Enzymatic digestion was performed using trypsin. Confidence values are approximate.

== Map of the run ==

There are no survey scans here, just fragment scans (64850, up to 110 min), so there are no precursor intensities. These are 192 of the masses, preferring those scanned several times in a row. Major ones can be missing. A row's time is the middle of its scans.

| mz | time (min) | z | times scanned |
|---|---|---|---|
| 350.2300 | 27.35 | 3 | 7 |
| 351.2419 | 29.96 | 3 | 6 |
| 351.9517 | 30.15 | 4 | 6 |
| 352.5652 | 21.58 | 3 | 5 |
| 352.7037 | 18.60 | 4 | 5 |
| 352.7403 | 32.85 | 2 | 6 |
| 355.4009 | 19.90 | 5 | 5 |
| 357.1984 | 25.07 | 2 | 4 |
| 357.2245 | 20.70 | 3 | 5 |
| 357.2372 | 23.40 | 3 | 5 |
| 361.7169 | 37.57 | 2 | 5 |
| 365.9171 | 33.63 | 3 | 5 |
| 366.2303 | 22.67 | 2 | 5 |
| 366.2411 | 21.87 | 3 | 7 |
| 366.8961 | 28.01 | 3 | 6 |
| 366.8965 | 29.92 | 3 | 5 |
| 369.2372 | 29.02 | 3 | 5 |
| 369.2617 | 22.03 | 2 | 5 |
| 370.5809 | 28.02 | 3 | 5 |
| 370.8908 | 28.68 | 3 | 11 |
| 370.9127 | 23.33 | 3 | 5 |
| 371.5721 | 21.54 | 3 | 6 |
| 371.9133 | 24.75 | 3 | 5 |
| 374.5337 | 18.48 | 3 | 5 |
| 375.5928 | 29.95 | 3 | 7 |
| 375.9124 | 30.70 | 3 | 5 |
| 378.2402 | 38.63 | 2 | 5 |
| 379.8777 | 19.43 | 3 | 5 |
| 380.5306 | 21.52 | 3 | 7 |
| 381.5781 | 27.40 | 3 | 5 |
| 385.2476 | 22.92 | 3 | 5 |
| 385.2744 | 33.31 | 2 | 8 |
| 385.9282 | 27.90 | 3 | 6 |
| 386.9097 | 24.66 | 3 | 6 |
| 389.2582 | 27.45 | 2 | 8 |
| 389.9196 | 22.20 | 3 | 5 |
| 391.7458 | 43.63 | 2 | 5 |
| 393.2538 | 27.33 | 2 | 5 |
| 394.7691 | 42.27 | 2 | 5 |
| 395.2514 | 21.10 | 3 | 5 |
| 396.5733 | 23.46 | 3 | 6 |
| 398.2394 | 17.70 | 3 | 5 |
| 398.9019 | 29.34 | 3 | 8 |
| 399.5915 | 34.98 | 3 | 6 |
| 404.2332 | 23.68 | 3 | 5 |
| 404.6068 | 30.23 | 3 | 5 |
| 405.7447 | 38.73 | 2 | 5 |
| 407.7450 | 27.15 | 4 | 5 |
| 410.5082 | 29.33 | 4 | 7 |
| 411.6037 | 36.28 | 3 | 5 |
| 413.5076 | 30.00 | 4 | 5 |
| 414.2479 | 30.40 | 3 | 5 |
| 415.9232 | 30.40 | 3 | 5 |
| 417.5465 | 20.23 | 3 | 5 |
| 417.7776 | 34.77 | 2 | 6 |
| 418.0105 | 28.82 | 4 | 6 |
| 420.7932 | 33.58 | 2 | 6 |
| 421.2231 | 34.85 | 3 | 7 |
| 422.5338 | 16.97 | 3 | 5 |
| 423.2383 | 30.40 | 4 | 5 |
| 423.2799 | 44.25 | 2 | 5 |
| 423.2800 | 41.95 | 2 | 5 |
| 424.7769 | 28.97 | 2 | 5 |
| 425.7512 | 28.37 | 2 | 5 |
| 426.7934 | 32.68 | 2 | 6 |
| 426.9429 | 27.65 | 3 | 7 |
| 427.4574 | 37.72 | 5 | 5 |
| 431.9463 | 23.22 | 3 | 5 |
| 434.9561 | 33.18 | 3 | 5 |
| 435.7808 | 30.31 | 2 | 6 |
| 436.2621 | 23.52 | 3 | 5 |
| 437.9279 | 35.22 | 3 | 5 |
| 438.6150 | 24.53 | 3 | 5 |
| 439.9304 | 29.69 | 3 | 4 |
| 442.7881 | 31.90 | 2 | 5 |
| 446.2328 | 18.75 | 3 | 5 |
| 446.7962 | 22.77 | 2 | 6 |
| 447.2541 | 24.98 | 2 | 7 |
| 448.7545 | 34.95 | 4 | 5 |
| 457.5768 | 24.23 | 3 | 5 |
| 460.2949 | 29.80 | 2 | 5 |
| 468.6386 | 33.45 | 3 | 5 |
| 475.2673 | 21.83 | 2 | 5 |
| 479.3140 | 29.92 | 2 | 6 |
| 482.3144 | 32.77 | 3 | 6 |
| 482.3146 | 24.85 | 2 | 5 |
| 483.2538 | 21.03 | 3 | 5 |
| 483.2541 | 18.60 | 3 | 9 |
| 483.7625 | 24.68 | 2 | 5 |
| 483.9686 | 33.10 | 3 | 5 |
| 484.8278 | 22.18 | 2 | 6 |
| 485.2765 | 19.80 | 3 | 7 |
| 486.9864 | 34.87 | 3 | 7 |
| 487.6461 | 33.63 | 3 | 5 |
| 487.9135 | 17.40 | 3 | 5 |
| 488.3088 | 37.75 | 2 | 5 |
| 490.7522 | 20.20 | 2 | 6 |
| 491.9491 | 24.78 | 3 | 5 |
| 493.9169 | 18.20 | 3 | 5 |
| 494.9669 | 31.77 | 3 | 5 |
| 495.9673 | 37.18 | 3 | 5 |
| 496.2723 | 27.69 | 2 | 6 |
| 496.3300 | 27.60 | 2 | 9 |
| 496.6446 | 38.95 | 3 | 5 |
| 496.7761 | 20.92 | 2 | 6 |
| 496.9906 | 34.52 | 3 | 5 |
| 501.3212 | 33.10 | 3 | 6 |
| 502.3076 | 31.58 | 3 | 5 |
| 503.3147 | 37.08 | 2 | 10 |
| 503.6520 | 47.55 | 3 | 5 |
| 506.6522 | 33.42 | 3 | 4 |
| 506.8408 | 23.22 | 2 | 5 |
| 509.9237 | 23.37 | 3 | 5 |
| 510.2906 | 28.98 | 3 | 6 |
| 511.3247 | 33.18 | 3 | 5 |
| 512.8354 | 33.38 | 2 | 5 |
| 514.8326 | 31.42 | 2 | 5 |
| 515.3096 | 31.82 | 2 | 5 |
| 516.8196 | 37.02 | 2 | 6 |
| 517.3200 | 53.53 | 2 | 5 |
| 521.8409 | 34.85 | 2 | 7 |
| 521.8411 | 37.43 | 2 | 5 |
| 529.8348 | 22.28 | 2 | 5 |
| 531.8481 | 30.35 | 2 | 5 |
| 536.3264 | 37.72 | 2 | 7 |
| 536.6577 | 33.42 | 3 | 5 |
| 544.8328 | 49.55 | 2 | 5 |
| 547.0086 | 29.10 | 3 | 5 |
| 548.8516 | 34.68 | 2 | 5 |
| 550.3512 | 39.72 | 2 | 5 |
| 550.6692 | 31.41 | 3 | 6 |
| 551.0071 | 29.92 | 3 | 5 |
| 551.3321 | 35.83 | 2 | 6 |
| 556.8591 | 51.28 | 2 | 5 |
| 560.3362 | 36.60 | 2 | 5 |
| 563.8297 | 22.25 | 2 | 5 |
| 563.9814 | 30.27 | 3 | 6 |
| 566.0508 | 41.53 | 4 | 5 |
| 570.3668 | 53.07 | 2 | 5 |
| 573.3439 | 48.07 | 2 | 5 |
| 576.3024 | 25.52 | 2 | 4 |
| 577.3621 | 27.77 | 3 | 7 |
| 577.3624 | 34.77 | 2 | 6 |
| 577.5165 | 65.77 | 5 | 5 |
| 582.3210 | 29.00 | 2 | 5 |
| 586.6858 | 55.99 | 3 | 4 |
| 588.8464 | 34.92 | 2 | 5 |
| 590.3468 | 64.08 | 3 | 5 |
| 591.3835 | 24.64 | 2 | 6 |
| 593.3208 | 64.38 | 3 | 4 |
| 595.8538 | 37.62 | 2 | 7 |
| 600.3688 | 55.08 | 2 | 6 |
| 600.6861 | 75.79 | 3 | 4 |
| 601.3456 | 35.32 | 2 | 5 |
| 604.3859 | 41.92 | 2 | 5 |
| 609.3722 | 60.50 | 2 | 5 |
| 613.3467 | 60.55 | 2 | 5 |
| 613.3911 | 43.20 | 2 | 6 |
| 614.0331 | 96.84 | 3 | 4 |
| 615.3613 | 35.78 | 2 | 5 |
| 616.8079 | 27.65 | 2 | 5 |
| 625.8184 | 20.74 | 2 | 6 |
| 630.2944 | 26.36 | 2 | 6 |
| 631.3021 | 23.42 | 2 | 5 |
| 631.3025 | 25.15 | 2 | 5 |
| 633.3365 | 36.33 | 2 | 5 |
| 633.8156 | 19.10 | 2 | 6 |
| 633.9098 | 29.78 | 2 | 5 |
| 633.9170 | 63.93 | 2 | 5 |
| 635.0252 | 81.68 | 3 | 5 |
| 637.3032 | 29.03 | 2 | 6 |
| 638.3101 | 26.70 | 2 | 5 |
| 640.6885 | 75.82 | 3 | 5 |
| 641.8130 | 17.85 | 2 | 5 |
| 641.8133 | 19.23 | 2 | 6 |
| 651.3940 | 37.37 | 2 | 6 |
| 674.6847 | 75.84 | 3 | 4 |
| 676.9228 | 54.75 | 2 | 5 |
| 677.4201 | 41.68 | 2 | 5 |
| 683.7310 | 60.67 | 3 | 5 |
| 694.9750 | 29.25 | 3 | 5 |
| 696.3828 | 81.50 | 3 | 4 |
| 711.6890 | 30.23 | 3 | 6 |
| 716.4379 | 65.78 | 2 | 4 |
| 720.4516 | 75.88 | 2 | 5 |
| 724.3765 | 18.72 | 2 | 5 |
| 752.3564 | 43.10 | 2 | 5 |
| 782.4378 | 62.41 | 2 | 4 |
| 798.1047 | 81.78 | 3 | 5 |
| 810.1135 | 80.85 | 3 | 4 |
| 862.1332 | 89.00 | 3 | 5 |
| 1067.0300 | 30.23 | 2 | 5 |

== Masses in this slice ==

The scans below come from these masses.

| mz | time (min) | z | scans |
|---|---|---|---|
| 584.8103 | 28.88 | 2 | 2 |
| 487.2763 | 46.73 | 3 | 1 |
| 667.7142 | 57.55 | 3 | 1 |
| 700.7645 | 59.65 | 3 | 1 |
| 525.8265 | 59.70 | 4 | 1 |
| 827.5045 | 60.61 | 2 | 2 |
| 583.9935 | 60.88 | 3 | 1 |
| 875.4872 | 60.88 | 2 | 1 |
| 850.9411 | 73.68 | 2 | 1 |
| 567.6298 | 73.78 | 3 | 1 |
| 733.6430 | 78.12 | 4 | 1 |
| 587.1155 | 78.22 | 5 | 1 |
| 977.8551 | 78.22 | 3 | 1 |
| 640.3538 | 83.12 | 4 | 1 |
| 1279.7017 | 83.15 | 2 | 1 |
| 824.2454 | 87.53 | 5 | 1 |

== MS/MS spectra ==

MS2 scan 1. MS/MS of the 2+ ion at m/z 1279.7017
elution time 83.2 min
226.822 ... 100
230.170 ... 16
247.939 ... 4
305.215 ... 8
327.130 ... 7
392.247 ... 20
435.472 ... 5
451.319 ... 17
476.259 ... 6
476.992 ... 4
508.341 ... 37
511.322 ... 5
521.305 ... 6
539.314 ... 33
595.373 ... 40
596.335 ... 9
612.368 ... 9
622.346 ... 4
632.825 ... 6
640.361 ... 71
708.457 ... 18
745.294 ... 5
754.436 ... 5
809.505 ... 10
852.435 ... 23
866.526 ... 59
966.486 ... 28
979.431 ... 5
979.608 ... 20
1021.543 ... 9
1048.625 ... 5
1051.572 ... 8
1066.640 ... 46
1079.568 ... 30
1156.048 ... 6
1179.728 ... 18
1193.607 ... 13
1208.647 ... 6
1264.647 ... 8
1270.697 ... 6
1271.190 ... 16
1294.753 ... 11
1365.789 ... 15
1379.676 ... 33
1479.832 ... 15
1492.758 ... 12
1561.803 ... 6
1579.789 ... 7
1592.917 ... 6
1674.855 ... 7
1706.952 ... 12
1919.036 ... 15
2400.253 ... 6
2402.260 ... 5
First choice: (+304.21)-SFTPDNINADISLGTLSGK(+304.21) (prob. 99%)
Identified fragments: y1 = 451.319; y2 = 508.341; y3 = 595.373; y4 = 708.457; y5 = 809.505; y6 = 866.526; y7 = 979.608; y8 = 1066.640; y9 = 1179.728; y10 = 1294.753; y11 = 1365.789; y12 = 1479.832; y13 = 1592.917; y14 = 1706.952; y16 = 1919.036; b1 = 392.247; b2 = 539.314; b3 = 640.361; b5 = 852.435; b6 = 966.486; b7 = 1079.568; b8 = 1193.607; b9 = 1264.647; b10 = 1379.676; b11 = 1492.758; b12 = 1579.789; y8-H2O = 1048.625; b2-H2O = 521.305; b3-H2O = 622.346; b13-H2O = 1674.855; a2 = 511.322; a3 = 612.368; a7 = 1051.572; prec-H2O^2+ = 1270.697; prec-NH3^2+ = 1271.190; internal PDN = 327.130; intact tag = 305.215

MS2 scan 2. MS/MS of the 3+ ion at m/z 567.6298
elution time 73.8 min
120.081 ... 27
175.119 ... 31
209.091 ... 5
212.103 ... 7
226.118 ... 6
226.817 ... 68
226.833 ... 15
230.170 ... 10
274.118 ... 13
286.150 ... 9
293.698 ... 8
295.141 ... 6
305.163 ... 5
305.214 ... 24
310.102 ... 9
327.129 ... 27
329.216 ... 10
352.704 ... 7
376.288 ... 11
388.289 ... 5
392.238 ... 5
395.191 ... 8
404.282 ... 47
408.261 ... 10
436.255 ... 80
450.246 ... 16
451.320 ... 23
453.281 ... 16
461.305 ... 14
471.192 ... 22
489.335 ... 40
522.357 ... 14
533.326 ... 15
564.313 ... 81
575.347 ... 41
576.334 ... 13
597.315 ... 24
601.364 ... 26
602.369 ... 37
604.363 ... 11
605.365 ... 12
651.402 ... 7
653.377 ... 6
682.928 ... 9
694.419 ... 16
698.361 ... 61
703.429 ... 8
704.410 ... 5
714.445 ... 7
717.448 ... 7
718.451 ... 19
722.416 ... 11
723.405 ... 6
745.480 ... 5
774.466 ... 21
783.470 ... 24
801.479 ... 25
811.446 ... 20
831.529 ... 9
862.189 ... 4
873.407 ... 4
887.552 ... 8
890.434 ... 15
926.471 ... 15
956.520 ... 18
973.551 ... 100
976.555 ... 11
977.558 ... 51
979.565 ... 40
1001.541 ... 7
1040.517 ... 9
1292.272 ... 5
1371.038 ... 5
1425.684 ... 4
First choice: (+304.21)-MQPNDITFFQR (prob. 99%)
Identified fragments: y1 = 175.119; y3 = 450.246; y4 = 597.315; y5 = 698.361; y6 = 811.446; y7 = 926.471; y8 = 1040.517; b1 = 436.255; b2 = 564.313; b5 = 890.434; y2-NH3 = 286.150; b5-NH3 = 873.407; a1 = 408.261; internal PND = 327.129; immonium F = 120.081; intact tag = 305.214

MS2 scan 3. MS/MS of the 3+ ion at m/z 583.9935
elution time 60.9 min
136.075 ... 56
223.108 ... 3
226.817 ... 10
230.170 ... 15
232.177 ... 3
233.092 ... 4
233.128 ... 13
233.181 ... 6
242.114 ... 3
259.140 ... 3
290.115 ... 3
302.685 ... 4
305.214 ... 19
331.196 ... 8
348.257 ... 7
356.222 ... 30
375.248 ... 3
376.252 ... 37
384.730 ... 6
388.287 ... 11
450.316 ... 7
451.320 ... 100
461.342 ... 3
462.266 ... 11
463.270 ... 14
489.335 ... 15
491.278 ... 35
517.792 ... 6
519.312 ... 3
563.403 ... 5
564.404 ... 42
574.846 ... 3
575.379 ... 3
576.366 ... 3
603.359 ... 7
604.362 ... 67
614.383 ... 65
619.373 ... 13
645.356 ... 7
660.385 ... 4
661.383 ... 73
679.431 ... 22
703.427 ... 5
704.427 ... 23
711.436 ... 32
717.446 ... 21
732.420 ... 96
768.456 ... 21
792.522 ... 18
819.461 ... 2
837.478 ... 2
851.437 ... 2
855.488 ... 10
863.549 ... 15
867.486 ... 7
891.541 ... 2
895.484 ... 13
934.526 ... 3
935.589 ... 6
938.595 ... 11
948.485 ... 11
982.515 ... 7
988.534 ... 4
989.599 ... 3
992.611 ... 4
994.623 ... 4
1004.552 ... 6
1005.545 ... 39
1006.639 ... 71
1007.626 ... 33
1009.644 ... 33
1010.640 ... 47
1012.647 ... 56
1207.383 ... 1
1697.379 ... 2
First choice: (+304.21)-ADLGAYSGPYK(+304.21) (prob. 99%)
Identified fragments: y1 = 451.320; y2 = 614.383; y3 = 711.436; y3^2+ = 356.222; y4 = 768.456; y4^2+ = 384.730; y5 = 855.488; b1 = 376.252; b2 = 491.278; b3 = 604.362; b4 = 661.383; b5 = 732.420; b6 = 895.484; b7 = 982.515; y5-H2O = 837.478; a1 = 348.257; a3 = 576.366; a5 = 704.427; a6 = 867.486; internal SGP = 242.114; immonium Y = 136.075; intact tag = 305.214

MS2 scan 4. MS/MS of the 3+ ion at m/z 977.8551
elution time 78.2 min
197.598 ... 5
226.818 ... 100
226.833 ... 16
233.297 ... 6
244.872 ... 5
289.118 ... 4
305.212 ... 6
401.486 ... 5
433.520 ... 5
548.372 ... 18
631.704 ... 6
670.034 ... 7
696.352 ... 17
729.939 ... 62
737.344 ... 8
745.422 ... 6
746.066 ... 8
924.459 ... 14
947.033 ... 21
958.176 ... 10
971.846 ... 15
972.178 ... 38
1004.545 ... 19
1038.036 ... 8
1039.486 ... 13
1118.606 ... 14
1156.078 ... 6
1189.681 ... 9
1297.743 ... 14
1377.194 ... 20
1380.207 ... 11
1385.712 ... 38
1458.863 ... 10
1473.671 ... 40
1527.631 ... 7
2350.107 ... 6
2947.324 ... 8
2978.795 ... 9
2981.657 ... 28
First choice: (+304.21)-FEDLDDRYDLRPSAWVTPK(+304.21) (prob. 90%)
Identified fragments: y2 = 548.372; y8 = 1189.681; y10 = 1458.863; y10^2+ = 729.939; y13^2+ = 947.033; y14^2+ = 1004.545; y16^2+ = 1118.606; y16^3+ = 746.066; b3 = 696.352; b5 = 924.459; b6 = 1039.486; b9 = 1473.671; b9^2+ = 737.344; prec-H2O^3+ = 971.846; prec-NH3^3+ = 972.178; intact tag = 305.212

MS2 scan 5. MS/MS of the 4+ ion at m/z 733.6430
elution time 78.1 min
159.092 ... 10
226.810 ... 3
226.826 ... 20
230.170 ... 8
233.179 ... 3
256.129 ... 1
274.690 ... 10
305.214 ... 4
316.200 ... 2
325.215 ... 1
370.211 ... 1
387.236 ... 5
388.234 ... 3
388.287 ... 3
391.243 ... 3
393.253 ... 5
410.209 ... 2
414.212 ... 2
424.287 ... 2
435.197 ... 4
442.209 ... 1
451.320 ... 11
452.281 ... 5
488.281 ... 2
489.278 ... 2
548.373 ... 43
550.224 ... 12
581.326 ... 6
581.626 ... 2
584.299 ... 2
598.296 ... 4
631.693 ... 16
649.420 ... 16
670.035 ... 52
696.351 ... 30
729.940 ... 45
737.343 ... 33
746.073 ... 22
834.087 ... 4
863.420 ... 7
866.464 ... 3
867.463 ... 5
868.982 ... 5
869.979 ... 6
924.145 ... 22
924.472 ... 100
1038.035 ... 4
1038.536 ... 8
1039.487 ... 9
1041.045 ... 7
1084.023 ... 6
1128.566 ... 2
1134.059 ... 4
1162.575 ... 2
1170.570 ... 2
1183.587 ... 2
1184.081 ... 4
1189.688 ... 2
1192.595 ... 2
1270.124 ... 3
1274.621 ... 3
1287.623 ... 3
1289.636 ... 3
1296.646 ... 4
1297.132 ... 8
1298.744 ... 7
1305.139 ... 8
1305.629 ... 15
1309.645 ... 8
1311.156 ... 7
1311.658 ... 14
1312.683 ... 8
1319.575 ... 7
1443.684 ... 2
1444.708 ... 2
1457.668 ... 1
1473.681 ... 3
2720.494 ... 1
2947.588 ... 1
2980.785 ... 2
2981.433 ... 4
Same neutral mass as scan 4, at another charge and at about the same time. Shared peaks include scan 4's b3, b6, b9, b9^2+, y2, y8, y10^2+ and y16^3+.
First choice: (+304.21)-FEDLDDRYDLRPSAWVTPK(+304.21) (prob. 99%)
Identified fragments: y1 = 451.320; y2 = 548.373; y2^2+ = 274.690; y3 = 649.420; y3^2+ = 325.215; y8 = 1189.688; y10^2+ = 729.940; y12^2+ = 868.982; y13^3+ = 631.693; y14^3+ = 670.035; y16^3+ = 746.073; b1 = 452.281; b2 = 581.326; b3 = 696.351; b6 = 1039.487; b7^2+ = 598.296; b9 = 1473.681; b9^2+ = 737.343; b11^3+ = 581.626; b17^2+ = 1192.595; b11-NH3^2+ = 863.420; b15-NH3^2+ = 1084.023; b17-H2O^2+ = 1183.587; b17-NH3^2+ = 1184.081; a1 = 424.287; internal PSA = 256.129; internal DRY = 435.197; internal PSAW = 442.209; internal DDRY = 550.224; immonium W = 159.092; intact tag = 305.214

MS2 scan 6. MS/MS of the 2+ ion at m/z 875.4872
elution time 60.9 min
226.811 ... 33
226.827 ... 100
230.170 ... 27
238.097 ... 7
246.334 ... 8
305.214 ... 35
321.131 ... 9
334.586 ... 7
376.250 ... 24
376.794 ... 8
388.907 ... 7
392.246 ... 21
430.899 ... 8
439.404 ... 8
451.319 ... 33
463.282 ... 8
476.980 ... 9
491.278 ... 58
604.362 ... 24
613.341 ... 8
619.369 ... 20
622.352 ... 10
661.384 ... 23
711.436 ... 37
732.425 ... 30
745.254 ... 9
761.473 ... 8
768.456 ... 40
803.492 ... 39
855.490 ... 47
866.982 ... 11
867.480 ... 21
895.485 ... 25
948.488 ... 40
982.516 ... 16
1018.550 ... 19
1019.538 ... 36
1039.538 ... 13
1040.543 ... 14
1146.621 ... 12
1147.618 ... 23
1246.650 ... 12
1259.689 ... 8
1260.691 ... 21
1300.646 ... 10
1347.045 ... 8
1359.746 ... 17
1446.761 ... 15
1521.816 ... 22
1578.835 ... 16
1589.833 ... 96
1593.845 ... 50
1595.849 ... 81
The same neutral mass as scan 3, at another charge and at about the same time. The peaks in common include scan 3's b4, b5, b6, b7, y1, y3, y4 and y5.
First choice: (+304.21)-ADLGAYSGPYK(+304.21) (prob. 99%)
Identified fragments: y1 = 451.319; y3 = 711.436; y4 = 768.456; y5 = 855.490; y6 = 1018.550; y8 = 1146.621; y9 = 1259.689; b1 = 376.250; b2 = 491.278; b3 = 604.362; b4 = 661.384; b5 = 732.425; b6 = 895.485; b7 = 982.516; b8 = 1039.538; a2 = 463.282; prec-NH3^2+ = 866.982; intact tag = 305.214; prec-NH3^2+ isotope = 867.480; b8 isotope = 1040.543

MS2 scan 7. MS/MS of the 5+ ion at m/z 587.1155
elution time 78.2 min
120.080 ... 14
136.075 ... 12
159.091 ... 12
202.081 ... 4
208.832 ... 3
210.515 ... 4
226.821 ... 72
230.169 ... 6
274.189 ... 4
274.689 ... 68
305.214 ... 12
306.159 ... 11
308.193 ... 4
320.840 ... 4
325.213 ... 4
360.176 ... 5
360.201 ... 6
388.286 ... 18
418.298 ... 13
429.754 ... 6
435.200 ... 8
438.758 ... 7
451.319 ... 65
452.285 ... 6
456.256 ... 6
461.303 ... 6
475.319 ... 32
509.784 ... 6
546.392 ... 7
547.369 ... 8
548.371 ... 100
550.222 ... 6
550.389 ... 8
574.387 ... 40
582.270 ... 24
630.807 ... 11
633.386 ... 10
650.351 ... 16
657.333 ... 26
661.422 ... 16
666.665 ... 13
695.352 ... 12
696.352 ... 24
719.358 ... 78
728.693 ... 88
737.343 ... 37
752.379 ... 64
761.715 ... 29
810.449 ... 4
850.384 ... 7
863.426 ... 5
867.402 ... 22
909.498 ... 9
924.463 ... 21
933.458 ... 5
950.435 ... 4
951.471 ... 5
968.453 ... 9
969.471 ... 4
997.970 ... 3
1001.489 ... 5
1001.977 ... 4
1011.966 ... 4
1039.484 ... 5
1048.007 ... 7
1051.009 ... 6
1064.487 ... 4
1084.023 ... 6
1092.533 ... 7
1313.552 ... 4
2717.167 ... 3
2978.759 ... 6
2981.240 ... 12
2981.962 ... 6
The same neutral mass as scan 5, in a different charge state and at about the same time. The peaks in common include that scan's b1, b3, b6, b9^2+, y1, y2, y2^2+ and y3^2+.
First choice: (+304.21)-FEDLDDRYDLRPSAWVTPK(+304.21) (prob. 99%)
Identified fragments: y1 = 451.319; y2 = 548.371; y2^2+ = 274.689; y3^2+ = 325.213; b1 = 452.285; b3 = 696.352; b5 = 924.463; b6 = 1039.484; b9^2+ = 737.343; b14^3+ = 666.665; b15^2+ = 1092.533; b15^3+ = 728.693; b16^3+ = 761.715; b11-NH3^2+ = 863.426; b15-NH3^2+ = 1084.023; internal DRY = 435.200; internal DDRY = 550.222; immonium F = 120.080; immonium Y = 136.075; immonium W = 159.091; intact tag = 305.214

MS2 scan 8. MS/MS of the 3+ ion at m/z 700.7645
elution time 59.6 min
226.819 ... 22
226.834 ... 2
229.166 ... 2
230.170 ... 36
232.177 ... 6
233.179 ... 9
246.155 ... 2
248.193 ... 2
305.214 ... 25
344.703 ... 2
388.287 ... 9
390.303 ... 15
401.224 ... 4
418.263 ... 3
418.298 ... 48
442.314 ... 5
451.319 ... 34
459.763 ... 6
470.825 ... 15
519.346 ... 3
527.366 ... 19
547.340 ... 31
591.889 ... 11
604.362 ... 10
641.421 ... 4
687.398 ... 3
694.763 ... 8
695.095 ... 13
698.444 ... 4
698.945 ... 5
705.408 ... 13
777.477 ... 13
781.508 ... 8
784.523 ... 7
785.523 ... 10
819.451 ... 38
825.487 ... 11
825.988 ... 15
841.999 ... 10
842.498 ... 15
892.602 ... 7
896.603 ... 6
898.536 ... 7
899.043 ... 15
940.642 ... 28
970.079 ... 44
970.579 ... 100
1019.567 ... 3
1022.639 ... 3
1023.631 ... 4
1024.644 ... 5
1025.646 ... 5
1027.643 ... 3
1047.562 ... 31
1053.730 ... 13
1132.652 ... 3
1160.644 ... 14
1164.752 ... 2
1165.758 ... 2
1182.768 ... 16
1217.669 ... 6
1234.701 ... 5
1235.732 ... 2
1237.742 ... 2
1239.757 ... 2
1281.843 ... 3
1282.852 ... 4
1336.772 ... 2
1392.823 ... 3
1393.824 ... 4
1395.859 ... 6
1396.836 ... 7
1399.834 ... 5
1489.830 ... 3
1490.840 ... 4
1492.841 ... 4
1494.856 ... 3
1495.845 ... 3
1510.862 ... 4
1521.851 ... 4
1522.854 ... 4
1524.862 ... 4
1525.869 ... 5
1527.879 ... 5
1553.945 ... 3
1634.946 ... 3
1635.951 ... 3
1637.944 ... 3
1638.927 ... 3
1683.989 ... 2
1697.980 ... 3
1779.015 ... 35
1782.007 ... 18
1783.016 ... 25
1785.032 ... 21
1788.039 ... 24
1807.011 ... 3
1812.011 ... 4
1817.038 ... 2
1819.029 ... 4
First choice: (+304.21)-LEGTNVELGK(+304.21)K(+304.21) (prob. 99%)
Identified fragments: y1 = 451.319; y2^2+ = 442.314; y3 = 940.642; y3^2+ = 470.825; y4 = 1053.730; y4^2+ = 527.366; y5 = 1182.768; y5^2+ = 591.889; y6 = 1281.843; y6^2+ = 641.421; y7^2+ = 698.444; y9 = 1553.945; y9^2+ = 777.477; y10^2+ = 841.999; b1 = 418.298; b2 = 547.340; b3 = 604.362; b4 = 705.408; b5 = 819.451; b7 = 1047.562; b8 = 1160.644; b9 = 1217.669; b10^2+ = 825.487; y5-H2O = 1164.752; b4-H2O = 687.398; a1 = 390.303; a2 = 519.346; a7 = 1019.567; a8 = 1132.652; prec-H2O^3+ = 694.763; prec-NH3^3+ = 695.095; intact tag = 305.214; y7^2+ isotope = 698.945; b10^2+ isotope = 825.988; y10^2+ isotope = 842.498; y5-H2O isotope = 1165.758; y6 isotope = 1282.852

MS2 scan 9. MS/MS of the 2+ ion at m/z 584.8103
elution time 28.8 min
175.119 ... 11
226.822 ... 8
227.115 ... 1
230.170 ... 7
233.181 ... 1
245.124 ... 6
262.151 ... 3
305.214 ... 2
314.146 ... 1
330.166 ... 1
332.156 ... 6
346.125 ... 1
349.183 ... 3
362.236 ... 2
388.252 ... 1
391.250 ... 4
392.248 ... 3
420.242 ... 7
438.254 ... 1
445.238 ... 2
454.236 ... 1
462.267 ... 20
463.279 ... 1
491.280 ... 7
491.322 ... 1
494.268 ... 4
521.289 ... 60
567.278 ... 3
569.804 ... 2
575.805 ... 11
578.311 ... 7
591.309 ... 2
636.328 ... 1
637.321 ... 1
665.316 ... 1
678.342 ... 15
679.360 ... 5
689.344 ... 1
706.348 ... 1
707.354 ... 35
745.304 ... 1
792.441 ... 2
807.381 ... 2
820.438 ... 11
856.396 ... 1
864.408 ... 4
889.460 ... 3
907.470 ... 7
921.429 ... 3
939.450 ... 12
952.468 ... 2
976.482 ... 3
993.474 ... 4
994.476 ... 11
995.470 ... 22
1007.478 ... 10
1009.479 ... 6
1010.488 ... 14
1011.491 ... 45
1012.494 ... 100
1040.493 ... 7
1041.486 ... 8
First choice: (+304.21)-GESEISSR (prob. 99%)
Identified fragments: y1 = 175.119; y2 = 262.151; y3 = 349.183; y4 = 462.267; y5 = 591.309; y6 = 678.342; y7 = 807.381; b1 = 362.236; b2 = 491.280; b3 = 578.311; b4 = 707.354; b5 = 820.438; b6 = 907.470; y2-NH3 = 245.124; y3-NH3 = 332.156; y4-NH3 = 445.238; b4-H2O = 689.344; b6-H2O = 889.460; b7-H2O = 976.482; a2 = 463.279; a4 = 679.360; a5 = 792.441; prec-H2O^2+ = 575.805; internal SEI = 330.166; internal ESE = 346.125; intact tag = 305.214

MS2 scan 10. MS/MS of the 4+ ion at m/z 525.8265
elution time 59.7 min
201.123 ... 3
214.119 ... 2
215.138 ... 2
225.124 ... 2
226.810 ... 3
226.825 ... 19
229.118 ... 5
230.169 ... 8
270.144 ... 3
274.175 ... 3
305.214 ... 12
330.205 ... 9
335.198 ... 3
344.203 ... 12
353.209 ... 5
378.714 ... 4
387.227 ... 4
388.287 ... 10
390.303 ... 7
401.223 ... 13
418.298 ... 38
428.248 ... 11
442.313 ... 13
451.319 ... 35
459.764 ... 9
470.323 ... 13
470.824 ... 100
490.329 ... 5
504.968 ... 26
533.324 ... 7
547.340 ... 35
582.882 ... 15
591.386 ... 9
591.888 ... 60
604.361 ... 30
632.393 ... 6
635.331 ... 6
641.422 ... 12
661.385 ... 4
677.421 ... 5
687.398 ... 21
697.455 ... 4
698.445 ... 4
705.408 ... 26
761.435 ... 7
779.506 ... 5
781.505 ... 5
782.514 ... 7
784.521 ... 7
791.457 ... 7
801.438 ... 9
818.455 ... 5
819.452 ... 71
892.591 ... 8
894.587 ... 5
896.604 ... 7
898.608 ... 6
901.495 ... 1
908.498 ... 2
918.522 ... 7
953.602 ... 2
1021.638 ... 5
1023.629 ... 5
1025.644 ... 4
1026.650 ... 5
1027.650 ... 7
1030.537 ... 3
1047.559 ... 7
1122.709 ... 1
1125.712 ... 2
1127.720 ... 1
Same neutral mass as scan 8, at another charge and at about the same time. Recurring here: scan 8's b5, b7, y1, y2^2+, y3^2+, y5^2+, y6^2+ and y7^2+.
First choice: (+304.21)-LEGTNVELGK(+304.21)K(+304.21) (prob. 99%)
Identified fragments: y1 = 451.319; y2^2+ = 442.313; y3^2+ = 470.824; y5^2+ = 591.888; y6^2+ = 641.422; y7^2+ = 698.445; b1 = 418.298; b2 = 547.340; b3 = 604.361; b4 = 705.408; b5 = 819.452; b6 = 918.522; b7 = 1047.559; y5-H2O^2+ = 582.882; b4-H2O = 687.398; b5-H2O = 801.438; b6-NH3 = 901.495; b7-NH3 = 1030.537; a1 = 390.303; a5 = 791.457; internal VE-CO = 201.123; internal NV = 214.119; internal VE = 229.118; internal GK(+304.21) = 490.329; intact tag = 305.214

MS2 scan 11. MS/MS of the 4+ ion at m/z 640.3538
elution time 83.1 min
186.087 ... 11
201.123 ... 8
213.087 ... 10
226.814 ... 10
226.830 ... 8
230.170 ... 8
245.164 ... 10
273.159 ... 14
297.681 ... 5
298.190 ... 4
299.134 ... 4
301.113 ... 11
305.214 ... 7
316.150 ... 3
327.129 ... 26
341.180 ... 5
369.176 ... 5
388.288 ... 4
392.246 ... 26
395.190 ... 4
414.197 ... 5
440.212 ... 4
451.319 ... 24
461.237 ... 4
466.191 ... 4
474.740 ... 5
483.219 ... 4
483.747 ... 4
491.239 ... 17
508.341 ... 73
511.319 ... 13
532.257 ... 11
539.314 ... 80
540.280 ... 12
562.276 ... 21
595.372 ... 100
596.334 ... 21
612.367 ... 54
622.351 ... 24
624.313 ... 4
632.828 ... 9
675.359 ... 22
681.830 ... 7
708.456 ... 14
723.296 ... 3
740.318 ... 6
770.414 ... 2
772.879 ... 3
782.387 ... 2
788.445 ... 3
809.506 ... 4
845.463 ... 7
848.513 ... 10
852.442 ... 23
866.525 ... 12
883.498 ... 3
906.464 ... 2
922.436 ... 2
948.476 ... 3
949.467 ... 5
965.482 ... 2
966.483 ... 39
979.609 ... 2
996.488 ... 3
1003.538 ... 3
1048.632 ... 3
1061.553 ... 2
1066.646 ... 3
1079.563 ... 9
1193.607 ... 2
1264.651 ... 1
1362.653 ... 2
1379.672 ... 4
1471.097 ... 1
Same neutral mass as scan 1, at another charge and at about the same time. Recurring here: that scan's y1, y2, y3, y4, y5, y6, y7 and y8.
First choice: (+304.21)-SFTPDNINADISLGTLSGK(+304.21) (prob. 99%)
Identified fragments: y1 = 451.319; y2 = 508.341; y3 = 595.372; y3^2+ = 298.190; y4 = 708.456; y5 = 809.506; y6 = 866.525; y7 = 979.609; y8 = 1066.646; b1 = 392.246; b2 = 539.314; b5 = 852.442; b6 = 966.483; b7 = 1079.563; b8 = 1193.607; b9 = 1264.651; b10 = 1379.672; y6-H2O = 848.513; y8-H2O = 1048.632; y13-NH3^2+ = 788.445; y14-NH3^2+ = 845.463; b3-H2O = 622.351; b6-H2O = 948.476; b7-H2O = 1061.553; b10-NH3 = 1362.653; a2 = 511.319; a3 = 612.367; internal NA = 186.087; internal IS = 201.123; internal PD = 213.087; internal NAD = 301.113; internal DIS = 316.150; internal PDN = 327.129; internal INAD = 414.197; internal PDNI = 440.212; intact tag = 305.214

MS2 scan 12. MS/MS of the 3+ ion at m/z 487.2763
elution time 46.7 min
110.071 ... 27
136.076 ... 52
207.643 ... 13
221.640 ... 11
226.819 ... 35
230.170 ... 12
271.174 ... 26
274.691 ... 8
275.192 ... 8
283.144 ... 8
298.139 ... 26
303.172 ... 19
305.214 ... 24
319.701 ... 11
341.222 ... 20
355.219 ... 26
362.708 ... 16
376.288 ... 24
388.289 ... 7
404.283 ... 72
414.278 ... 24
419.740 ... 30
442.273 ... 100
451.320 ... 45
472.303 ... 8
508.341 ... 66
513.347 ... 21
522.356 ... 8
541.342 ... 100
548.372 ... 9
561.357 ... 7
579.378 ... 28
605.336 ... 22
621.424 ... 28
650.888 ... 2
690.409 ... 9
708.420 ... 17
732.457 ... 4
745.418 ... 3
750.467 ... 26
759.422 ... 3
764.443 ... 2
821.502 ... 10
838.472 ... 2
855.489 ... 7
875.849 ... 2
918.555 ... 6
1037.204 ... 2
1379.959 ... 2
First choice: (+304.21)-HYFEGAK(+304.21) (prob. 99%)
Identified fragments: y1 = 451.320; y2 = 522.356; y3 = 579.378; y4 = 708.420; y5 = 855.489; b1 = 442.273; b1^2+ = 221.640; b2 = 605.336; b2^2+ = 303.172; y4-H2O = 690.409; a1 = 414.278; immonium H = 110.071; immonium Y = 136.076; intact tag = 305.214
Looks chimeric with: (+304.21)-VHPAELGK(+304.21), charge 3, m/z 486.97; its peaks: y2 = 508.341; b2 = 541.342; y3 = 621.424; y4 = 750.467; y5 = 821.502; b5 = 838.472; y6 = 918.555

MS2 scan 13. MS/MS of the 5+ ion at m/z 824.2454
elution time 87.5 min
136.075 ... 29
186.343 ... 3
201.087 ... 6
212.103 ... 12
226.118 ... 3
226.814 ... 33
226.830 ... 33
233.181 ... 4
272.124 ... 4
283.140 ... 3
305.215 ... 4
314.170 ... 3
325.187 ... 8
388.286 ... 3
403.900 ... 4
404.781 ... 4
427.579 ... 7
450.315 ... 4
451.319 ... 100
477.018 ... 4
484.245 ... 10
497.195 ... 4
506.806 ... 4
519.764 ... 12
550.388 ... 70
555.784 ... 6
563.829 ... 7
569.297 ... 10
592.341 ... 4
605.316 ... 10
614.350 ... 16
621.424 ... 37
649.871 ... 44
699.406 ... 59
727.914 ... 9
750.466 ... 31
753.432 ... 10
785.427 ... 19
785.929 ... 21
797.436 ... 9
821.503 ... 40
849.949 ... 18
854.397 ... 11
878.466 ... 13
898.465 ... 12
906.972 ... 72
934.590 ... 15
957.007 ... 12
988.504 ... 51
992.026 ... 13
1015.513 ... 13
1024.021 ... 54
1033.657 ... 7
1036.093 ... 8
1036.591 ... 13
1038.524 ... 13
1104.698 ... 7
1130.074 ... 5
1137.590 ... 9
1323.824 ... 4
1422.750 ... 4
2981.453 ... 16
First choice: (+304.21)-AK(+304.21)GM(+15.99)NTAVGDEGGYAPNLGSNAEALAVIAEAVK(+304.21) (prob. 99%)
Identified fragments: y1 = 451.319; y2 = 550.388; y3 = 621.424; y4 = 750.466; y5 = 821.503; y6 = 934.590; y7 = 1033.657; y8 = 1104.698; y18^2+ = 1036.093; b2^2+ = 404.781; b4^2+ = 506.806; b5^2+ = 563.829; b6^2+ = 614.350; b7^2+ = 649.871; b8^2+ = 699.406; b9^2+ = 727.914; b10^2+ = 785.427; b11^2+ = 849.949; b12^2+ = 878.466; b13^2+ = 906.972; b14^2+ = 988.504; b15^2+ = 1024.021; b13-NH3^2+ = 898.465; b15-NH3^2+ = 1015.513; internal AE = 201.087; internal PN = 212.103; internal VGD = 272.124; internal APN = 283.140; internal EAL = 314.170; internal PNL = 325.187; immonium Y = 136.075; intact tag = 305.215; b10^2+ isotope = 785.929; y18^2+ isotope = 1036.591

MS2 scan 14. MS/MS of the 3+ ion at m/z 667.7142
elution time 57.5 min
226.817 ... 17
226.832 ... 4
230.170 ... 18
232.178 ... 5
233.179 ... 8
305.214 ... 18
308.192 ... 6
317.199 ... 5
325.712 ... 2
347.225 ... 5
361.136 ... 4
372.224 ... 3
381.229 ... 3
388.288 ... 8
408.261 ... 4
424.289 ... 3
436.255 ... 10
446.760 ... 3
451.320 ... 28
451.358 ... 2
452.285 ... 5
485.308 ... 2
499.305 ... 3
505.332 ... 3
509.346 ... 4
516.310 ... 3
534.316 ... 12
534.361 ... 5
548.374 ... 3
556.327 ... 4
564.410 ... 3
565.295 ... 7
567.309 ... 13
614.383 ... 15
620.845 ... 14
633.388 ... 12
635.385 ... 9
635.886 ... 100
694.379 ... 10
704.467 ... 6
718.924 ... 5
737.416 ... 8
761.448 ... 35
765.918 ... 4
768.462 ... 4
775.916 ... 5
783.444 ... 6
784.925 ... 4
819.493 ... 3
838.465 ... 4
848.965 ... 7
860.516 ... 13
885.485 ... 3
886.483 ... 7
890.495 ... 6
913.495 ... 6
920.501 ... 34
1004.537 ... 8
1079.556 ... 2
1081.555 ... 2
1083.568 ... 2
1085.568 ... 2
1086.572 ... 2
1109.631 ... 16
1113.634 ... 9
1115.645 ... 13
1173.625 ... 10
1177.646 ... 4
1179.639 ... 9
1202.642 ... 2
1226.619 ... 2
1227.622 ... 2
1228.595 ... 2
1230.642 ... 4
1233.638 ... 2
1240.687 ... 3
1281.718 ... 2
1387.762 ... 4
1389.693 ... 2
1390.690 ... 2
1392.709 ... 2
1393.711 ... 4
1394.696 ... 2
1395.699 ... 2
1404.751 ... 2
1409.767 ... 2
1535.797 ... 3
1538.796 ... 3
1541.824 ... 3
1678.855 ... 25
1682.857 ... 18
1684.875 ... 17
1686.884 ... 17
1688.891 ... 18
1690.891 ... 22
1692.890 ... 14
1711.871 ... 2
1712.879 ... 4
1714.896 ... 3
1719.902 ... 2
First choice: (+304.21)-MEK(+304.21)NEFYK(+304.21) (prob. 99%)
Identified fragments: y1 = 451.320; y2 = 614.383; y3 = 761.448; y3^2+ = 381.229; y4 = 890.495; y5 = 1004.537; y6^2+ = 718.924; y7^2+ = 783.444; b1 = 436.255; b2 = 565.295; b3^2+ = 499.305; b4^2+ = 556.327; b5 = 1240.687; b5^2+ = 620.845; b6 = 1387.762; b6^2+ = 694.379; b7^2+ = 775.916; a1 = 408.261; intact tag = 305.214

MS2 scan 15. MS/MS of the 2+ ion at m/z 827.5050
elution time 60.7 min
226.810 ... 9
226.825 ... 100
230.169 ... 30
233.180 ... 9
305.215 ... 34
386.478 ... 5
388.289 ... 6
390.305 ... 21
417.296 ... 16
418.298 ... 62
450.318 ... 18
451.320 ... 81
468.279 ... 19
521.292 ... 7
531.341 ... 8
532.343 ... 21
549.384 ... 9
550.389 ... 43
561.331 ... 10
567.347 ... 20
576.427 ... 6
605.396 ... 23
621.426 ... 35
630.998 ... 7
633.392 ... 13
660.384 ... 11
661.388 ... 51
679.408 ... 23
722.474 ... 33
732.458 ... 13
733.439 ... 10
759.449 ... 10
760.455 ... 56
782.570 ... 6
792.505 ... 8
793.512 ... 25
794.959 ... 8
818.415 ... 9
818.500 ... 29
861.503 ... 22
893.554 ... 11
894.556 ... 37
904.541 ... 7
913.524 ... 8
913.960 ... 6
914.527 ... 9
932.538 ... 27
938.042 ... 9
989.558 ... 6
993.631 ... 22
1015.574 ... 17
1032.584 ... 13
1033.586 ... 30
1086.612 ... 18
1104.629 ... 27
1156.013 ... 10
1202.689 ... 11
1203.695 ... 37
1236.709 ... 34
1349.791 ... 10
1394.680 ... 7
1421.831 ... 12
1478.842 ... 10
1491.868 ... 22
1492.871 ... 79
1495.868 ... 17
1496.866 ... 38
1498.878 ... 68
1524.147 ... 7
First choice: (+304.21)-INEVTATAVK(+304.21) (prob. 99%)
Identified fragments: y1 = 451.320; y2 = 550.389; y3 = 621.426; y4 = 722.474; y5 = 793.512; y6 = 894.556; y7 = 993.631; y9 = 1236.709; b1 = 418.298; b2 = 532.343; b3 = 661.388; b4 = 760.455; b5 = 861.503; b6 = 932.538; b7 = 1033.586; b8 = 1104.629; b9 = 1203.695; b6-H2O = 914.527; b7-H2O = 1015.574; b8-H2O = 1086.612; a1 = 390.305; a3 = 633.392; a4 = 732.458; a6 = 904.541; prec-H2O^2+ = 818.500; intact tag = 305.215

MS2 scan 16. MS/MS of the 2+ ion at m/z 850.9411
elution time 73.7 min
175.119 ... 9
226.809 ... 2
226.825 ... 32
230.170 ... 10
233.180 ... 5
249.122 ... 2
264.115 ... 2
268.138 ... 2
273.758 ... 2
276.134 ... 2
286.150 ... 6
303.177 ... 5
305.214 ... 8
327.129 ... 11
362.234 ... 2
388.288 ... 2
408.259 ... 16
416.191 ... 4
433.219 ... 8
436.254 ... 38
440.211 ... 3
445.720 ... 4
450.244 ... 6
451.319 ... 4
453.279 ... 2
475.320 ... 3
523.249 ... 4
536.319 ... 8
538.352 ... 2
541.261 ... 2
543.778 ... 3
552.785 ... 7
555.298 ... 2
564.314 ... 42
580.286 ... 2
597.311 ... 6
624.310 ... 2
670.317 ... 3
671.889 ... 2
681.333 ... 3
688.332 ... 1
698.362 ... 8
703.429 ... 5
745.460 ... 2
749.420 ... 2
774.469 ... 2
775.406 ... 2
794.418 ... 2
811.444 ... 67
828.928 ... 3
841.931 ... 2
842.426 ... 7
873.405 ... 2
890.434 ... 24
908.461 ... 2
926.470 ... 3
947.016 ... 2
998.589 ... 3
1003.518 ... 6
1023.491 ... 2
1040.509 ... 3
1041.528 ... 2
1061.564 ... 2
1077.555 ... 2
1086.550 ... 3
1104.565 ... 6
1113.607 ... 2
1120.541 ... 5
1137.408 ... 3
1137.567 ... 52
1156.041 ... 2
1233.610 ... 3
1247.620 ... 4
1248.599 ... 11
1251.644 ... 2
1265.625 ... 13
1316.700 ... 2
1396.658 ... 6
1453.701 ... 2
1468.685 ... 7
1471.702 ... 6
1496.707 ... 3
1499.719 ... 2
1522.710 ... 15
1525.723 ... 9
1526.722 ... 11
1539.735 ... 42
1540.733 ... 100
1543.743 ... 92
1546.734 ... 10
The same neutral mass as scan 2, in a different charge state and at about the same time. Recurring here: that scan's b5, y1, y3, y4, y5, y6, y7 and y8.
First choice: (+304.21)-MQPNDITFFQR (prob. 99%)
Identified fragments: y1 = 175.119; y2 = 303.177; y3 = 450.244; y4 = 597.311; y5 = 698.362; y6 = 811.444; y7 = 926.470; y8 = 1040.509; y9 = 1137.567; y10 = 1265.625; b1 = 436.254; b2 = 564.314; b4 = 775.406; b5 = 890.434; b6 = 1003.518; b7 = 1104.565; b8 = 1251.644; y2-NH3 = 286.150; y3-NH3 = 433.219; y4-NH3 = 580.286; y5-NH3 = 681.333; y6-NH3 = 794.418; y7-H2O = 908.461; y8-NH3 = 1023.491; y9-NH3 = 1120.541; y10-H2O = 1247.620; y10-NH3 = 1248.599; y10-H2O^2+ = 624.310; b5-NH3 = 873.405; b7-H2O = 1086.550; a1 = 408.259; a2 = 536.319; prec-H2O^2+ = 841.931; prec-NH3^2+ = 842.426; internal TF = 249.122; internal FQ = 276.134; internal PND = 327.129; internal PNDI = 440.211; internal PNDIT = 541.261; internal PNDITF = 688.332; intact tag = 305.214

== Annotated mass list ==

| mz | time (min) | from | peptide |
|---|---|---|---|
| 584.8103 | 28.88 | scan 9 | (+304.21)-GESEISSR |
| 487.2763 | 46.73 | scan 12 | (+304.21)-HYFEGAK(+304.21) |
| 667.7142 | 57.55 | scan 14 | (+304.21)-MEK(+304.21)NEFYK(+304.21) |
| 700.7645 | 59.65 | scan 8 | (+304.21)-LEGTNVELGK(+304.21)K(+304.21) |
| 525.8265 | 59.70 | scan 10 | (+304.21)-LEGTNVELGK(+304.21)K(+304.21) |
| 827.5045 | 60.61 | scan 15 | (+304.21)-INEVTATAVK(+304.21) |
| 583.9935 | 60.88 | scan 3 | (+304.21)-ADLGAYSGPYK(+304.21) |
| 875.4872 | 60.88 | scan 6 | (+304.21)-ADLGAYSGPYK(+304.21) |
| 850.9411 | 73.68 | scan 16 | (+304.21)-MQPNDITFFQR |
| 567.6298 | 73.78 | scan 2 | (+304.21)-MQPNDITFFQR |
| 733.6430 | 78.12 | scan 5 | (+304.21)-FEDLDDRYDLRPSAWVTPK(+304.21) |
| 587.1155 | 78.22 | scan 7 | (+304.21)-FEDLDDRYDLRPSAWVTPK(+304.21) |
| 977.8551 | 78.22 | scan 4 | (+304.21)-FEDLDDRYDLRPSAWVTPK(+304.21) |
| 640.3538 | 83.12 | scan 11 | (+304.21)-SFTPDNINADISLGTLSGK(+304.21) |
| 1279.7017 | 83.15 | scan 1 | (+304.21)-SFTPDNINADISLGTLSGK(+304.21) |
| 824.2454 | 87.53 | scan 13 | (+304.21)-AK(+304.21)GM(+15.99)NTAVGDEGGYAPNLGSNAEALAVIAEAVK(+304.21) |